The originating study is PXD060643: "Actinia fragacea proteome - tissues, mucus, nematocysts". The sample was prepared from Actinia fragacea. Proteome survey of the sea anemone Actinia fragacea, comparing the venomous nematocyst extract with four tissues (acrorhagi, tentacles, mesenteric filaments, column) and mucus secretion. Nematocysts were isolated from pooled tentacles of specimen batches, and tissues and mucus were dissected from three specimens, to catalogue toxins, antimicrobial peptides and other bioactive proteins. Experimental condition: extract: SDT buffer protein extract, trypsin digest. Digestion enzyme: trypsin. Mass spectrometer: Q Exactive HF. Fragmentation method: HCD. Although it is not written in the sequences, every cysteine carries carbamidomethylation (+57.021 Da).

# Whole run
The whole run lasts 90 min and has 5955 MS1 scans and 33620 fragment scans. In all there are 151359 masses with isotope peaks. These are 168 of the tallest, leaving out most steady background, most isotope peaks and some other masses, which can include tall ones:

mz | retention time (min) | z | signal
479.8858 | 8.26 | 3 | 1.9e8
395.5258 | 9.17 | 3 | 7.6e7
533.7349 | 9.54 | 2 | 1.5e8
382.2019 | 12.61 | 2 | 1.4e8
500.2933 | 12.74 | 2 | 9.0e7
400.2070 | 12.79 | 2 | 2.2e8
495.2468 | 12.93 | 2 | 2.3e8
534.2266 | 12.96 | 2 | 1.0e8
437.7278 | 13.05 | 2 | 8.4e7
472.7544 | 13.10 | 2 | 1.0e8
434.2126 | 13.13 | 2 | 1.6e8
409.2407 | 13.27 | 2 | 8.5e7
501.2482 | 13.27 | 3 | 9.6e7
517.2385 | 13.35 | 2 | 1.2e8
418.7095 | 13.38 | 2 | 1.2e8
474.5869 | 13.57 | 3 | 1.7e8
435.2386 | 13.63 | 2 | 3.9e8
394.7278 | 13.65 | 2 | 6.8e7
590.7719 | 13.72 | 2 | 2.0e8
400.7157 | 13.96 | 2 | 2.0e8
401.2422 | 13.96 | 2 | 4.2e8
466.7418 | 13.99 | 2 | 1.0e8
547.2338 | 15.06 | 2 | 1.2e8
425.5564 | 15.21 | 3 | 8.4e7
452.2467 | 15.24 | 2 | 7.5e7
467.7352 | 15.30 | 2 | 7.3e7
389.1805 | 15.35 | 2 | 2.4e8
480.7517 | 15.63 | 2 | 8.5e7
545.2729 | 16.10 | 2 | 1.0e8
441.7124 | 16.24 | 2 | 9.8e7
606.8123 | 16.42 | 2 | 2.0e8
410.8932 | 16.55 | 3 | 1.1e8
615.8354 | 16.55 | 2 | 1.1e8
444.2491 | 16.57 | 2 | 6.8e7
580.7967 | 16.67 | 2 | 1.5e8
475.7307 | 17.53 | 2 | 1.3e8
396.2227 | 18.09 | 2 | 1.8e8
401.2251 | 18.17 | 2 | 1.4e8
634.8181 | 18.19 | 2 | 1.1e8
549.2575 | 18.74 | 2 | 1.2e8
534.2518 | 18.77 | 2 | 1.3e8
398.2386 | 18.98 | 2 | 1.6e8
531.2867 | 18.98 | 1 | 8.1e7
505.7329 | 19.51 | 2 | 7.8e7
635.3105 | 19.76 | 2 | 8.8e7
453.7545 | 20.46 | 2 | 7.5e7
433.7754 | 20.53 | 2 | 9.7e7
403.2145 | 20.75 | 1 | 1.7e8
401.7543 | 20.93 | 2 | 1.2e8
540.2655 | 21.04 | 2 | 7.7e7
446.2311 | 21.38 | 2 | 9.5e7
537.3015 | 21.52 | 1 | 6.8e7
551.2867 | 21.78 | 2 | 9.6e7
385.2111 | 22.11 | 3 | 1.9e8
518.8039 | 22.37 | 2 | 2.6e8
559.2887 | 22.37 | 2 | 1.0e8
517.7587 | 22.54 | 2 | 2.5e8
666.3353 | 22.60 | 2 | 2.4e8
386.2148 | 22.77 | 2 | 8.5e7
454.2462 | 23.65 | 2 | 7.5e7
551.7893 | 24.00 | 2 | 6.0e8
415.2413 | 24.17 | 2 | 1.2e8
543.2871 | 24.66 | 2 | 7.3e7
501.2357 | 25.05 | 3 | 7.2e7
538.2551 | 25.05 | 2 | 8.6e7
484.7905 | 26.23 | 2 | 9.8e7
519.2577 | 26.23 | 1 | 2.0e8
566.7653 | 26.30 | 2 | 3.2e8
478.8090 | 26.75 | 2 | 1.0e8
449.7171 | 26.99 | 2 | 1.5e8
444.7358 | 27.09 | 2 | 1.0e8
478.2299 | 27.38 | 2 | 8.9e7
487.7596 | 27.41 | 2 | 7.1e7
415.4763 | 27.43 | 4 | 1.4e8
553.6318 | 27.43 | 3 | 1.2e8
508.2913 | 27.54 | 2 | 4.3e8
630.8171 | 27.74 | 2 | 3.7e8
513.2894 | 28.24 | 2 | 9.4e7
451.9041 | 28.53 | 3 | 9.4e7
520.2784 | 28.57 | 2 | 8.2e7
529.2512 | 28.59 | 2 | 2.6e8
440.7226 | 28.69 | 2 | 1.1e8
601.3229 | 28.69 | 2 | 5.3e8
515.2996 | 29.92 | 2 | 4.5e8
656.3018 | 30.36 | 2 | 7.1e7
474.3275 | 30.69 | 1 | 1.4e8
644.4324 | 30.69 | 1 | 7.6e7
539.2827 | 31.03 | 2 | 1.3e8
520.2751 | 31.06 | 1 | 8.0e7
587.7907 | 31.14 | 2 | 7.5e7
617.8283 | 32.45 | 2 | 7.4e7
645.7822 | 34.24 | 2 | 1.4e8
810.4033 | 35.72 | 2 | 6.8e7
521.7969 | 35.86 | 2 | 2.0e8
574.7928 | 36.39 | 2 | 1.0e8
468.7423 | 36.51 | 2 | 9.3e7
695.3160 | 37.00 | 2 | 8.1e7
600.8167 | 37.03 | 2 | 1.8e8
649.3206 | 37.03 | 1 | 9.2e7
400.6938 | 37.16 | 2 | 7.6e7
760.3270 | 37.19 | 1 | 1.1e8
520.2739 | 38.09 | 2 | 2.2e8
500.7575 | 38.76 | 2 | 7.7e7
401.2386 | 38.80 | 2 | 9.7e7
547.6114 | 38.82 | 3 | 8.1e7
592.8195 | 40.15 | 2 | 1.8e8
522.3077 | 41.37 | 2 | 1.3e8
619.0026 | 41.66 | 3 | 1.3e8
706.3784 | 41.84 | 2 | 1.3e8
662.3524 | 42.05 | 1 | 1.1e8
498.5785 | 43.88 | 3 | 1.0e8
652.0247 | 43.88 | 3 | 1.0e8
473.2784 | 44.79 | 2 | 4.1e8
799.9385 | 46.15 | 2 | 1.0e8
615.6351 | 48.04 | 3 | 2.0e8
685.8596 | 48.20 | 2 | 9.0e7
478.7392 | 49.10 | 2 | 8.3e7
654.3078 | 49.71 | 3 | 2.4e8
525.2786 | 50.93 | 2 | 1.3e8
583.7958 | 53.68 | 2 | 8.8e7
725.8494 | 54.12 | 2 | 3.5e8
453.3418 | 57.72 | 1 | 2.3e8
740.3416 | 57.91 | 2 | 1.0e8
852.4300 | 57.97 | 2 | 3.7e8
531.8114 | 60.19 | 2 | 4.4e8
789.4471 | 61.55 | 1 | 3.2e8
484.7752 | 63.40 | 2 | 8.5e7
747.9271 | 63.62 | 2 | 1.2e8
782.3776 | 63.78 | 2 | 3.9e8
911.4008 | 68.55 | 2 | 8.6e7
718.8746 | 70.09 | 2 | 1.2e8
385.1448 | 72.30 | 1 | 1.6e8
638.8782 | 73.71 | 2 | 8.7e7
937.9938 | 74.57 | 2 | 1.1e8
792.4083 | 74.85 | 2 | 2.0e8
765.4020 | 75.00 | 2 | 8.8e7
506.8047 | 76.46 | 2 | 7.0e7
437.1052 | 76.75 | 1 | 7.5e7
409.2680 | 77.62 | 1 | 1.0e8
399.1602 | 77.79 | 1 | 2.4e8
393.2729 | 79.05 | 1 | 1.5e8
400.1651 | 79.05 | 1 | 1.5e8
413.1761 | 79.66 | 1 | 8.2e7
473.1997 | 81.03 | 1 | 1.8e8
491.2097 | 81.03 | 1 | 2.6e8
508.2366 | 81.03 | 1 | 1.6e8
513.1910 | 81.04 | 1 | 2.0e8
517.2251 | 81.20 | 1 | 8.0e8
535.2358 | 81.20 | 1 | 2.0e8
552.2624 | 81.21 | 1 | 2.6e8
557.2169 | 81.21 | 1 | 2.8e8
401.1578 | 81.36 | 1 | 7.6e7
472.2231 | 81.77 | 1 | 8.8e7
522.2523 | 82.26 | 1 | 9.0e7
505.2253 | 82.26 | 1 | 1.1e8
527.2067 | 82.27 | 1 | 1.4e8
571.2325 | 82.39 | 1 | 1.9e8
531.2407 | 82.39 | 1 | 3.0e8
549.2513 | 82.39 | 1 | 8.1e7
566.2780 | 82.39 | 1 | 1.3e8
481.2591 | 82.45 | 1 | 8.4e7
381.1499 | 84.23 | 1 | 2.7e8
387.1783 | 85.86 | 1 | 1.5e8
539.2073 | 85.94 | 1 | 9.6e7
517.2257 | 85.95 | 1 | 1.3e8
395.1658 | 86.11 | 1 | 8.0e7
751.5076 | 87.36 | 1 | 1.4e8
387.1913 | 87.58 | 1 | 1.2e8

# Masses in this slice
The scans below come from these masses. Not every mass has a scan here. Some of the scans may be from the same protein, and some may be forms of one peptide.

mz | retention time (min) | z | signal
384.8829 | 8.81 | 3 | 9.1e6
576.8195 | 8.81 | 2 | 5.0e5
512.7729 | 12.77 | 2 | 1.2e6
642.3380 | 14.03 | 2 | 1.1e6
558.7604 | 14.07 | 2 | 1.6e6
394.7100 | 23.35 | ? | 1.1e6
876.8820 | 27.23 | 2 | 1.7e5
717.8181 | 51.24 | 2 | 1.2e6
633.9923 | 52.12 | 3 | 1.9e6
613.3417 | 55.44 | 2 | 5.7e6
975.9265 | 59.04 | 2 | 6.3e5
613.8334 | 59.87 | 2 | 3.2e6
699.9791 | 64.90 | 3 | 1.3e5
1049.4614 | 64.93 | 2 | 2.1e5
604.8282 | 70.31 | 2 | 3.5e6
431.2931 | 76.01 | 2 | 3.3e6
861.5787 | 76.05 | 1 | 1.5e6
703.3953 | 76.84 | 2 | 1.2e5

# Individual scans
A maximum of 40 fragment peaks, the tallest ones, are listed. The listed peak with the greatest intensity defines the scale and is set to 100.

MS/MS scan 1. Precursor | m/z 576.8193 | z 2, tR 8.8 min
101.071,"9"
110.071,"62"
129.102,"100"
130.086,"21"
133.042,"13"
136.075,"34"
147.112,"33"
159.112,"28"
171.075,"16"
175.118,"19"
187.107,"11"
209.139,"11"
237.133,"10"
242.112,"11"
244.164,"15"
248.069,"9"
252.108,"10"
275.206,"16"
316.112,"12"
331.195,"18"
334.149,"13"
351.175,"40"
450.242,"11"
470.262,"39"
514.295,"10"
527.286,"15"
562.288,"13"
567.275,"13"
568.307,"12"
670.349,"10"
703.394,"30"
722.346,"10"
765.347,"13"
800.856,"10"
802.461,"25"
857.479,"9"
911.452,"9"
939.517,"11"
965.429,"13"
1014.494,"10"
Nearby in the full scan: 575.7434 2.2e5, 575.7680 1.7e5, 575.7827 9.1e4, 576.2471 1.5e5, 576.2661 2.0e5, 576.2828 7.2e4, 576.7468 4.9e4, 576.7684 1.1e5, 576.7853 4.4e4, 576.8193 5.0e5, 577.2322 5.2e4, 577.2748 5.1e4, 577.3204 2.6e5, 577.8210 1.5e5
Identified fragments:
ion	m/z
y1 +K	147.112
y2 +K	275.206
y6	703.394
y7 +V	802.461
y8 +H	939.517
y8++	470.262
y9++ +N	527.286
b3 +VNH	351.175
b4 +V	450.242
b7 +ADE	765.347
y1-H2O	129.102
y1-NH3	130.086
b3-NH3	334.149
precursor-NH3++	568.307
int. HV-CO	209.139
int. HV	237.133
int. NH	252.108
int. ADE	316.112
Imm-H	110.071
Candidate peptides:
1) VNHVADELKK (very high, 99%)

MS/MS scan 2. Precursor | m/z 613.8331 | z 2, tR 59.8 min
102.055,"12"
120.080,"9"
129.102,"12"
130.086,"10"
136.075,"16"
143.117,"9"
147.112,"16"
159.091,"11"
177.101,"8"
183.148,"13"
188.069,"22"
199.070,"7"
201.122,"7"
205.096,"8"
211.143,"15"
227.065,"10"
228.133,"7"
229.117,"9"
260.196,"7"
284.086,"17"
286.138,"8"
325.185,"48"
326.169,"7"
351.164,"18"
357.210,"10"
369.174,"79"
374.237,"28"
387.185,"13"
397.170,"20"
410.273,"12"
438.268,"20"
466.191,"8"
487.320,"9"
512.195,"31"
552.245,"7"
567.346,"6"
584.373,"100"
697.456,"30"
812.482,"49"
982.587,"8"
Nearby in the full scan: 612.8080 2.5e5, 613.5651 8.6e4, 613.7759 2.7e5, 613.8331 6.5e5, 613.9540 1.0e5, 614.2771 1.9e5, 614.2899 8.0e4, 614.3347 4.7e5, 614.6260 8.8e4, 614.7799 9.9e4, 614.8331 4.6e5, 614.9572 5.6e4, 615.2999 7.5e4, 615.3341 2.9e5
Identified fragments:
ion	m/z
y1 +K	147.112
y2 +I	260.196
y3 +N	374.237
y4 +I	487.320
y5 +P	584.373
y6 +L	697.456
y7 +D	812.482
y9 +GI	982.587
y1-H2O	129.102
y1-NH3	130.086
y3-NH3	357.210
y5-NH3	567.346
b2-H2O	227.065
b3-H2O	284.086
b4-H2O	397.170
b5-H2O	512.195
a1	102.055
int. LP-CO	183.148
int. ID-CO	201.122
int. LP	211.143
int. IN	228.133
int. ID	229.117
int. N[Deamidated]GI	286.138
int. PIN	325.185
int. DLP	326.169
int. LPIN	438.268
Candidate peptides:
1) EN[Deamidated]GIDLPINIK (very high, 98%)

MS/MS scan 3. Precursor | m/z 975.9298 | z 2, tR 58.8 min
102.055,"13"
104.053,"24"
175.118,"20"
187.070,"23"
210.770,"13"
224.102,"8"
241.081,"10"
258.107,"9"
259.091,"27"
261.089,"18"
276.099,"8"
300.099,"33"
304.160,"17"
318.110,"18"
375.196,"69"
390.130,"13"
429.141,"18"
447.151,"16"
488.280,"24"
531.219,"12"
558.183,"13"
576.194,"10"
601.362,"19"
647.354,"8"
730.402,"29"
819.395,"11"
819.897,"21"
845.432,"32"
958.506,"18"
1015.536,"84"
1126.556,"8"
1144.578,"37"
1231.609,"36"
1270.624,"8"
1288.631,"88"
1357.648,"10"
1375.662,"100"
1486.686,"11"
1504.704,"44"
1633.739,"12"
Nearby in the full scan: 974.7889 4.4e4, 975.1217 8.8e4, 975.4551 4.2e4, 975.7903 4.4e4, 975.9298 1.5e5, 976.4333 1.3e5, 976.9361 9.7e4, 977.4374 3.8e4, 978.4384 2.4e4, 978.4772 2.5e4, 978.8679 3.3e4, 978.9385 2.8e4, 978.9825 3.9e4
Identified fragments:
ion	m/z
y1 +R	175.118
y2 +E	304.160
y3 +A	375.196
y4 +I	488.280
y5 +L	601.362
y6 +E	730.402
y7 +D	845.432
y8 +L	958.506
y9 +G	1015.536
y10 +E	1144.578
y11 +S	1231.609
y12 +G	1288.631
y13 +S	1375.662
y14 +E	1504.704
y15 +E	1633.739
b2 +EG	187.070
b3 +M	318.110
b4 +E	447.151
b5 +E	576.194
y12-H2O	1270.624
y13-H2O	1357.648
y14-H2O	1486.686
b3-H2O	300.099
b4-H2O	429.141
b5-H2O	558.183
a1	102.055
int. EE-H2O	241.081
int. EE	259.091
int. ME	261.089
int. MEE	390.130
Imm-M	104.053
Candidate peptides:
1) EGMEESGSEGLDELIAER (very high, 99%)

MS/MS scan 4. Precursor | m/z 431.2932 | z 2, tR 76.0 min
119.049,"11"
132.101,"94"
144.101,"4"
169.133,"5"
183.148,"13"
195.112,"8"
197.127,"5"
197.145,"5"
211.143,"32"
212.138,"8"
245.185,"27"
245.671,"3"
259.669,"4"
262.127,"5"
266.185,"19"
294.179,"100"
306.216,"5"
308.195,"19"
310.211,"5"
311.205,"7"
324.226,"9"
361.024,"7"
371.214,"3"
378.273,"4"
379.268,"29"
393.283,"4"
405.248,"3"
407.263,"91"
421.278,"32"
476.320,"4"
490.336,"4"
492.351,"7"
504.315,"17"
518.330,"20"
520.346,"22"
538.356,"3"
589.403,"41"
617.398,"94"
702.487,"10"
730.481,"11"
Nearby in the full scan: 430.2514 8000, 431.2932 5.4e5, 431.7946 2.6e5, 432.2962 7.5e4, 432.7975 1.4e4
Identified fragments:
ion	m/z
y1 +L	132.101
y2 +I	245.185
y5 +PPV	538.356
b2 +LP	211.143
b3 +L	324.226
b4 +P	421.278
b5 +P	518.330
b6 +V	617.398
b7 +I	730.481
b3-H2O	306.216
a2	183.148
a4	393.283
a5	490.336
a6	589.403
a7	702.487
int. PV-CO	169.133
int. PP	195.112
int. PV	197.127
int. PPV	294.179
int. PLP	308.195
int. PVI	310.211
int. PLPP	405.248
int. LPPV	407.263
int. PLPPV	504.315
Candidate peptides:
1) LPLPPVIL (very high, 99%)

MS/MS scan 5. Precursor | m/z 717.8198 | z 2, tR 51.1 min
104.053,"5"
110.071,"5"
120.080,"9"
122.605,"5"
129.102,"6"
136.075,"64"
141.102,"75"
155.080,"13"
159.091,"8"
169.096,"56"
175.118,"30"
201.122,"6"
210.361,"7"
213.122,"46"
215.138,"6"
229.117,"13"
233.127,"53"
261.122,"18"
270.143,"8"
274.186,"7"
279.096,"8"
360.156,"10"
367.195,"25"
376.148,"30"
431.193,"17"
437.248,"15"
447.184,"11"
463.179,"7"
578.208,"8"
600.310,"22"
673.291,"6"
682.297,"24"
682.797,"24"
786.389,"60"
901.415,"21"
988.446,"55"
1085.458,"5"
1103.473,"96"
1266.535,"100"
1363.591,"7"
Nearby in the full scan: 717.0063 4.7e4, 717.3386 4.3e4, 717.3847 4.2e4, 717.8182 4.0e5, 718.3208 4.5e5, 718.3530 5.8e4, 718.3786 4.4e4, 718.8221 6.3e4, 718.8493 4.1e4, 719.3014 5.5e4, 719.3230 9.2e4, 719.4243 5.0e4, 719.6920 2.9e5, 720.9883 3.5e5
Identified fragments:
ion	m/z
y1 +R	175.118
y2 +V	274.186
y3 +Y	437.248
y4 +Y	600.310
y5 +W	786.389
y6 +D	901.415
y7 +S	988.446
y8 +D	1103.473
y9 +Y	1266.535
y10 +P	1363.591
y10++	682.297
b2 +AP	169.096
b4 +YD	447.184
y8-H2O	1085.458
y10-H2O++	673.291
a2	141.102
int. PY-CO	233.127
int. PY	261.122
int. YD	279.096
int. PYD	376.148
int. PYDS	463.179
int. PYDSD	578.208
Imm-Y	136.075
Imm-W	159.091
y10++ isotope	682.797
Candidate peptides:
1) APYDSDWYYVR (very high, 99%)

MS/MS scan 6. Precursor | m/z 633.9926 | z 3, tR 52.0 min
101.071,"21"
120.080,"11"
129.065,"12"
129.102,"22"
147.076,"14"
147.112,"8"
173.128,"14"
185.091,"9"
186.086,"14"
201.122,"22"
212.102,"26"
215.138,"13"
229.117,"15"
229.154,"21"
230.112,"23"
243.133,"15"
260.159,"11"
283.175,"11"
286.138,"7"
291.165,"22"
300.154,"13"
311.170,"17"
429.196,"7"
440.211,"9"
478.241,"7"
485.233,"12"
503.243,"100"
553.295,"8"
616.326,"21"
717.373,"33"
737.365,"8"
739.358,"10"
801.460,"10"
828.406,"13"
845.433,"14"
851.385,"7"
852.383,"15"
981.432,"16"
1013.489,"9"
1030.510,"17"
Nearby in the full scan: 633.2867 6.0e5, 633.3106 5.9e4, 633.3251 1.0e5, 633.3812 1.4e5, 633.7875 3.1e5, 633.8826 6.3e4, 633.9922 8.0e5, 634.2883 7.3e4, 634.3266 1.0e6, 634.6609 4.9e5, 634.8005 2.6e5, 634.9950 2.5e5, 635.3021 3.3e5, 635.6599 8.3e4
Identified fragments:
ion	m/z
y1 +K	147.112
y3 +GS	291.165
y5 +PD	503.243
y6 +L	616.326
y7 +T	717.373
y8 +Q	845.433
y10 +GQ	1030.510
b2 +GA	129.065
b3 +T	230.112
y1-H2O	129.102
y5-H2O	485.233
y6-NH3++	300.154
y8-NH3	828.406
y9-H2O++	478.241
y10-NH3	1013.489
b3-H2O	212.102
b4-H2O	311.170
b5-H2O	440.211
b6-H2O	553.295
b8-H2O	739.358
a2	101.071
int. TV-CO	173.128
int. GQ	186.086
int. TV	201.122
int. TL	215.138
int. VE	229.117
int. EL	243.133
int. DIG	286.138
int. ELAD	429.196
Candidate peptides:
1) GATVELADIGQQTLPDGSK (very high, 99%)

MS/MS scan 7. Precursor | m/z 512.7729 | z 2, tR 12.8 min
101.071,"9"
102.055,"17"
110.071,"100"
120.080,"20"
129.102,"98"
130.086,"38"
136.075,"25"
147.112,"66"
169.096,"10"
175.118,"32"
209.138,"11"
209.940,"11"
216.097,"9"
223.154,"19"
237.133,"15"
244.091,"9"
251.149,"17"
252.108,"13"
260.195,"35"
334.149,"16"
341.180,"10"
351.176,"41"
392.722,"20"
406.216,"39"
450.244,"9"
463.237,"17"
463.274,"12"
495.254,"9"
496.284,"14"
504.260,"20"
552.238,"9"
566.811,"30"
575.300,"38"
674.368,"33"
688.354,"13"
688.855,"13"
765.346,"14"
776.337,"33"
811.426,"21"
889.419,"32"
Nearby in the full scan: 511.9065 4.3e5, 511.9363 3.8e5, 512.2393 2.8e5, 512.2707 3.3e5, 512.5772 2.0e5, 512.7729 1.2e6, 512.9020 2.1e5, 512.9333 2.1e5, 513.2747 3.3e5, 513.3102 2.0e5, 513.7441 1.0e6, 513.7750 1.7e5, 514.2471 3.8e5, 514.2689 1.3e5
Relative to scan 1, the neutral mass is about 128.09 Da lighter. Recurring here: that scan's b3, b4, b7 and y1. Shifted by that mass, divided by the ion's charge: scan 1's y6 to 575.300 (y5 here), y7 to 674.368 (y6 here), y8 to 811.426 (y7 here), y8++ to 406.216 (y7++ here), y9++ to 463.237 (y8++ here).
Identified fragments:
ion	m/z
y1 +K	147.112
y2 +L	260.195
y4 +DE	504.260
y5 +A	575.300
y6 +V	674.368
y7 +H	811.426
y7++	406.216
y8++ +N	463.237
b3 +VNH	351.176
b4 +V	450.244
b7 +ADE	765.346
y1-H2O	129.102
y1-NH3	130.086
b3-NH3	334.149
int. HV-CO	209.138
int. HV	237.133
int. NH	252.108
Imm-E	102.055
Imm-H	110.071
Candidate peptides:
1) VNHVADELK (very high, 99%)

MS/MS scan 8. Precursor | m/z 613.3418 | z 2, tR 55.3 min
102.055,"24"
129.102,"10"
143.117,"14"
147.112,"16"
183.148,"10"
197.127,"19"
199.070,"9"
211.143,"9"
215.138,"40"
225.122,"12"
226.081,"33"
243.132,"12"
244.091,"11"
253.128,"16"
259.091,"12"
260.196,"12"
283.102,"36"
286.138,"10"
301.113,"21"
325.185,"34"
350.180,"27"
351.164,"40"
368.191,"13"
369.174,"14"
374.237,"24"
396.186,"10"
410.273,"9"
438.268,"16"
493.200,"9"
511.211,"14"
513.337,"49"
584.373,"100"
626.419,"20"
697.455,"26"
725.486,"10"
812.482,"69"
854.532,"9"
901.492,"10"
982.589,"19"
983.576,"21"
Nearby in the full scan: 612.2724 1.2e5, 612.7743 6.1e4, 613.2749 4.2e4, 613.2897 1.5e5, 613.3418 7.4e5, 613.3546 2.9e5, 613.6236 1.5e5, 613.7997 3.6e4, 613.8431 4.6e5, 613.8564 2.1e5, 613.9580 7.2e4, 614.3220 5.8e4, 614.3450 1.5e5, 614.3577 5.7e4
Compared with scan 2, the neutral mass is about 0.98 Da lighter. The peaks in common include scan 2's y1, y2, y3, y5, y6, y7 and y9.
Identified fragments:
ion	m/z
y1 +K	147.112
y2 +I	260.196
y3 +N	374.237
y5 +PI	584.373
y6 +L	697.455
y7 +D	812.482
y9 +GI	982.589
b2 +EN	244.091
b3 +G	301.113
y1-H2O	129.102
b2-H2O	226.081
b3-H2O	283.102
b4-H2O	396.186
b5-H2O	511.211
a1	102.055
int. LP-CO	183.148
int. LP	211.143
int. GID	286.138
int. PIN	325.185
int. LPIN	438.268
Candidate peptides:
1) ENGIDLPINIK (very high, 99%)
Apparently also in the isolation window: EIEEVLPGVLK/2 at m/z 613.35, with b2 243.132, y5 513.337, y6 626.419, y7 725.486, y8 854.532, y9 983.576

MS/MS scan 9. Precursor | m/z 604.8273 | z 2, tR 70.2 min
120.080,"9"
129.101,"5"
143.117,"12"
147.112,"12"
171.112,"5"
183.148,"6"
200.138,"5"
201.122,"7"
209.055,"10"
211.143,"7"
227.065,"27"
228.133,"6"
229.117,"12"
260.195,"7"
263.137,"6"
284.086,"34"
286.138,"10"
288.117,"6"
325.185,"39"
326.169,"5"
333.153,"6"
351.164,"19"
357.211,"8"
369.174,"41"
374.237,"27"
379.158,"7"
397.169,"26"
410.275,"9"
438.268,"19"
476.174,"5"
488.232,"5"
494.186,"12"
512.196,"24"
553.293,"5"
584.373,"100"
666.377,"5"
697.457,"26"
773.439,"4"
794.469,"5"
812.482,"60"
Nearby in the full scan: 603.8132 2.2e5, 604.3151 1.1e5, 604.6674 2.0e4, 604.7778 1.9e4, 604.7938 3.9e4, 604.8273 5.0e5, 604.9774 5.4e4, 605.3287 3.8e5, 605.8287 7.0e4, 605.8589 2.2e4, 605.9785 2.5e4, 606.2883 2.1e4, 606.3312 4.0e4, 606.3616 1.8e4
Compared with scan 8, this peptide measures about 17.03 Da lighter. Shared peaks include scan 8's y1, y2, y3, y5, y6 and y7. Shifted by that mass: scan 8's b2 to 227.065, b3 to 284.086.
Identified fragments:
ion	m/z
y1 +K	147.112
y2 +I	260.195
y3 +N	374.237
y5 +PI	584.373
y6 +L	697.457
y7 +D	812.482
b2 +EN[Ammonia-loss]	227.065
b3 +G	284.086
b4 +I	397.169
b5 +D	512.196
y1-H2O	129.101
y3-NH3	357.211
y7-H2O	794.469
b2-H2O	209.055
b4-H2O	379.158
b5-H2O	494.186
a4	369.174
int. GI-CO	143.117
int. GI	171.112
int. LP-CO	183.148
int. IN-CO	200.138
int. ID-CO	201.122
int. LP	211.143
int. IN	228.133
int. ID	229.117
int. GID	286.138
int. PIN	325.185
int. DLP	326.169
int. LPIN	438.268
Candidate peptides:
1) EN[Ammonia-loss]GIDLPINIK (moderate, 75%)

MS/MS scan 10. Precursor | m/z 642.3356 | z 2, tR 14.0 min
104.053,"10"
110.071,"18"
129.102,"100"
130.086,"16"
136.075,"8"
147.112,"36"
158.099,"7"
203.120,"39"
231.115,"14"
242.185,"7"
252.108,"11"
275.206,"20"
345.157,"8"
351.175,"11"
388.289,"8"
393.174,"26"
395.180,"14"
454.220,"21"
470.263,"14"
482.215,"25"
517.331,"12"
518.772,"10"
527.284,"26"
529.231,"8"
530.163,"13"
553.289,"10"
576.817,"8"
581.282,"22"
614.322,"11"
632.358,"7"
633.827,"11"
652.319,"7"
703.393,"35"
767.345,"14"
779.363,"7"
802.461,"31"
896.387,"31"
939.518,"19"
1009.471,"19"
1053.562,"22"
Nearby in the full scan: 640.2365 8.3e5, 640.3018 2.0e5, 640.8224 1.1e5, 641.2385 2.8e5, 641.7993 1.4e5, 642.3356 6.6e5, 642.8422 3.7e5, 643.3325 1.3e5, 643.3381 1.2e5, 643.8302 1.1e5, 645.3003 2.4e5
Against scan 1, this peptide measures about 131.03 Da heavier. The peaks in common include that scan's y1, y2, y6, y7, y8, y8++ and y9++. Moved by the same mass: scan 1's b3 to 482.215 (b4 here), b4 to 581.282 (b5 here), b7 to 896.387 (b8 here).
Identified fragments:
ion	m/z
y1 +K	147.112
y2 +K	275.206
y3 +L	388.289
y4 +E	517.331
y5 +D	632.358
y6 +A	703.393
y7 +V	802.461
y8 +H	939.518
y8++	470.263
y9 +N	1053.562
y9++	527.284
y10++ +V	576.817
b2 +MV	231.115
b3 +N	345.157
b4 +H	482.215
b5 +V	581.282
b6 +A	652.319
b7 +D	767.345
b8 +E	896.387
b9 +L	1009.471
y1-H2O	129.102
y1-NH3	130.086
y9-NH3++	518.772
a2	203.120
a4	454.220
a5	553.289
precursor-NH3++	633.827
int. LK	242.185
int. NH	252.108
int. VNH	351.175
Imm-M	104.053
Imm-H	110.071
Candidate peptides:
1) MVNHVADELKK (high, 90%)

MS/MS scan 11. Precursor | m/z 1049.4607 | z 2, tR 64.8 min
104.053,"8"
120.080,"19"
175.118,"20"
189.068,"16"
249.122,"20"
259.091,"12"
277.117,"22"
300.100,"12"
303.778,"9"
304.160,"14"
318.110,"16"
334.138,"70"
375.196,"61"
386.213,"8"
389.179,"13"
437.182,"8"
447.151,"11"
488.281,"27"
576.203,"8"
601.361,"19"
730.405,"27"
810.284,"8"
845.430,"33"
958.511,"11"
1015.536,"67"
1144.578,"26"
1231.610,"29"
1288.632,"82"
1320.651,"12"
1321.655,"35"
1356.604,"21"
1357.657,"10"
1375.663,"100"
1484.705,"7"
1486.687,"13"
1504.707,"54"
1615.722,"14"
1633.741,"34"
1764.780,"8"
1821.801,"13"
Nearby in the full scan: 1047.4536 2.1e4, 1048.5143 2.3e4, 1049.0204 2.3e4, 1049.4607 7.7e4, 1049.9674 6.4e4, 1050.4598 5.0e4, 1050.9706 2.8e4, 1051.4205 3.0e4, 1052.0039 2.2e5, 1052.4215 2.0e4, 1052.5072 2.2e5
Compared with scan 3, this peptide measures about 147.06 Da heavier. The peaks in common include scan 3's y8, y9, y10, y11, y12, y13, y14 and y15. Moved by the same mass: scan 3's b2 to 334.138 (b3 here).
Identified fragments:
ion	m/z
y1 +R	175.118
y2 +E	304.160
y3 +A	375.196
y4 +I	488.281
y5 +L	601.361
y6 +E	730.405
y7 +D	845.430
y8 +L	958.511
y9 +G	1015.536
y10 +E	1144.578
y11 +S	1231.610
y12 +G	1288.632
y13 +S	1375.663
y14 +E	1504.707
y15 +E	1633.741
y16 +M	1764.780
y17 +G	1821.801
b2 +FE	277.117
b3 +G	334.138
y13-H2O	1357.657
y14-H2O	1486.687
y15-H2O	1615.722
b5-H2O	576.203
a2	249.122
int. GM	189.068
int. EE	259.091
int. EGM-H2O	300.100
int. EGM	318.110
int. EGME	447.151
Imm-M	104.053
Imm-F	120.080
Candidate peptides:
1) FEGMEESGSEGLDELIAER (very high, 99%)

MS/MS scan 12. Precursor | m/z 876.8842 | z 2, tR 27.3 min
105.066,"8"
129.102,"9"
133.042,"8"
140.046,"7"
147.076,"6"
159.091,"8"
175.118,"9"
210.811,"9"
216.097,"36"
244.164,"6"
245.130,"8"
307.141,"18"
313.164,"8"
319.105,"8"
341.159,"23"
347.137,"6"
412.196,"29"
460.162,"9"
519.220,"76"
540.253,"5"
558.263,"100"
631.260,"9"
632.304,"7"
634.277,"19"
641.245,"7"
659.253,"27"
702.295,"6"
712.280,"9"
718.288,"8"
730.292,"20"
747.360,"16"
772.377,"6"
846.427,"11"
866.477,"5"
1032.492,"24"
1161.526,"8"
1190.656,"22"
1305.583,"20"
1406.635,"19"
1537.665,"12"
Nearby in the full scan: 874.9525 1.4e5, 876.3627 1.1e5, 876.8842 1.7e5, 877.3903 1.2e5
Identified fragments:
ion	m/z
y1 +R	175.118
y5	634.277
y6 +I	747.360
y7 +V	846.427
y9 +GE	1032.492
y10 +E	1161.526
y12 +GS	1305.583
y13 +T	1406.635
y14 +M	1537.665
b2 +SQ	216.097
b3 +M	347.137
int. SENE	460.162
Candidate peptides:
1) SQMTGSEGEVISENER (very high, 99%)

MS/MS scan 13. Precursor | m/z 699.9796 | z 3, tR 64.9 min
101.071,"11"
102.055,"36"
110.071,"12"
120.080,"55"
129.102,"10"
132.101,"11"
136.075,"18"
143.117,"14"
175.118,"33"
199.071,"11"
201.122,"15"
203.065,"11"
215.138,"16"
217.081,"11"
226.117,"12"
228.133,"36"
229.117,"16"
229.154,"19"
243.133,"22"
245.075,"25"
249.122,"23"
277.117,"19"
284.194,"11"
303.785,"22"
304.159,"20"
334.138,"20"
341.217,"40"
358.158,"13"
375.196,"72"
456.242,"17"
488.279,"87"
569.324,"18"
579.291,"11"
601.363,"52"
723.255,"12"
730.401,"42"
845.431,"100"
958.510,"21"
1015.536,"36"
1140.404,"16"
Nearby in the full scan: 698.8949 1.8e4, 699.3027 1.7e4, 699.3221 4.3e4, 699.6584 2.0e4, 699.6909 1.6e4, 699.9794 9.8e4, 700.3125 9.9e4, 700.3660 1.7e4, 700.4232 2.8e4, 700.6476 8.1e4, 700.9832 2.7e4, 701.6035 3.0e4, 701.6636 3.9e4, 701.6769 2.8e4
The same neutral mass as scan 11, at another charge and at about the same time. Recurring here: scan 11's y2, y3, y4, y5, y6, y7, y8 and y9.
Identified fragments:
ion	m/z
y1 +R	175.118
y2 +E	304.159
y3 +A	375.196
y4 +I	488.279
y5 +L	601.363
y6 +E	730.401
y7 +D	845.431
y8 +L	958.510
y9 +G	1015.536
b2 +FE	277.117
b3 +G	334.138
b6 +MEE	723.255
b11	1140.404
a2	249.122
int. ES-H2O	199.071
int. LD-CO	201.122
int. EL-CO	215.138
int. ES	217.081
int. LD	229.117
int. EL	243.133
int. DE	245.075
int. LDE	358.158
Imm-E	102.055
Imm-F	120.080
Candidate peptides:
1) FEGMEESGSEGLDELIAER (very high, 99%)

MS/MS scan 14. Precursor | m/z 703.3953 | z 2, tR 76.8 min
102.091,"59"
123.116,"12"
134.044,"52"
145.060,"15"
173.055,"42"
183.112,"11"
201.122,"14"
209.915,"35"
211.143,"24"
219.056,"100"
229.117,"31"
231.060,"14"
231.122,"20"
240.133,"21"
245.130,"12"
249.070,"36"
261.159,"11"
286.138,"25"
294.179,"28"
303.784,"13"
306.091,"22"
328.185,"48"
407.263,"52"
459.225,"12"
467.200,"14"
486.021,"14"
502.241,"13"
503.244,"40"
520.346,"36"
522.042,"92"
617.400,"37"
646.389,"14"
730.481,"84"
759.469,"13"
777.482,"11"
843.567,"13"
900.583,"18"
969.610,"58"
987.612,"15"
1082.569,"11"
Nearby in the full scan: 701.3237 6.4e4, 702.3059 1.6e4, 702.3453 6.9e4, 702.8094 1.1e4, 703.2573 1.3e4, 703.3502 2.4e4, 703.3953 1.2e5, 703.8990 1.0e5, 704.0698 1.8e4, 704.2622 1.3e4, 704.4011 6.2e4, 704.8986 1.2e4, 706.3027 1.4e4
Relative to scan 4, the neutral mass is about 544.20 Da heavier. Shared peaks include scan 4's b2, b6 and b7. Shifted by that mass: scan 4's y5 to 1082.569 (y11 here).
Identified fragments:
ion	m/z
y1 +D	134.044
y2 +D	249.070
y3 +G	306.091
y11	1082.569
b2 +LP	211.143
b6	617.400
b7 +I	730.481
b8 +L	843.567
b9 +G	900.583
b10 +S	987.612
y2-H2O	231.060
b10-H2O	969.610
int. LGD	286.138
int. PPV	294.179
int. LPPV	407.263
int. PPVIL	520.346
Candidate peptides:
1) LPLPPVILGSLGDD (very high, 99%)

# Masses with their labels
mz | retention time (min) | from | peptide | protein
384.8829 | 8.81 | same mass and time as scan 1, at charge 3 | VNHVADELKK | Cytosolic non-specific dipeptidase-like isoform X1 (A0A6P8J1E9)
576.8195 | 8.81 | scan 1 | VNHVADELKK | Cytosolic non-specific dipeptidase-like isoform X1 (A0A6P8J1E9)
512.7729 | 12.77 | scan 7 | VNHVADELK | Cytosolic non-specific dipeptidase-like isoform X1 (A0A6P8J1E9)
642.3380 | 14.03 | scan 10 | MVNHVADELKK | Cytosolic non-specific dipeptidase-like isoform X1 (A0A6P8J1E9)
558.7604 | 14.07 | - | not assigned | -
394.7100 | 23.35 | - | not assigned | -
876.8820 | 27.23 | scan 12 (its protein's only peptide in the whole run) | SQMTGSEGEVISENER | A-kinase anchor protein 9-like (A0A6P8HDV2) (rests on one peptide)
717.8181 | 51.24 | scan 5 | APYDSDWYYVR | 40S ribosomal protein S19-like (A0A6P8HV75)
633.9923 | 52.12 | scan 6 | GATVELADIGQQTLPDGSK | Cytosolic non-specific dipeptidase-like isoform X1 (A0A6P8J1E9)
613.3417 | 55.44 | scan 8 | ENGIDLPINIK | Cytosolic non-specific dipeptidase-like isoform X1 (A0A6P8J1E9)
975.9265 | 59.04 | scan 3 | EGMEESGSEGLDELIAER | Cytosolic non-specific dipeptidase-like isoform X1 (A0A6P8J1E9)
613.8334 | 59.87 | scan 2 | EN[Deamidated]GIDLPINIK | Cytosolic non-specific dipeptidase-like isoform X1 (A0A6P8J1E9)
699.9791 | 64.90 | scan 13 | FEGMEESGSEGLDELIAER | Cytosolic non-specific dipeptidase-like isoform X1 (A0A6P8J1E9)
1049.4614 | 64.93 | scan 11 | FEGMEESGSEGLDELIAER | Cytosolic non-specific dipeptidase-like isoform X1 (A0A6P8J1E9)
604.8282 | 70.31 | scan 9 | EN[Ammonia-loss]GIDLPINIK (uncertain) | Cytosolic non-specific dipeptidase-like isoform X1 (A0A6P8J1E9), if the peptide is right
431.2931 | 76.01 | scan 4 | LPLPPVIL | Cytosolic non-specific dipeptidase-like isoform X1 (A0A6P8J1E9)
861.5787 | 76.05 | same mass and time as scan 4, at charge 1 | LPLPPVIL | Cytosolic non-specific dipeptidase-like isoform X1 (A0A6P8J1E9)
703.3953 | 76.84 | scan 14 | LPLPPVILGSLGDD | Cytosolic non-specific dipeptidase-like isoform X1 (A0A6P8J1E9)

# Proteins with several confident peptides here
- Scans 1, 2, 3, 4, 6, 7, 8, 10, 11, 13 and 14: 9 peptides of Cytosolic non-specific dipeptidase-like isoform X1 (LOC116307316, A0A6P8J1E9, Actinia tenebrosa). These scans cover residues 46-56, 58-90, 151-161 and 164-182 of its 475 residues. Scan 9 may belong here too.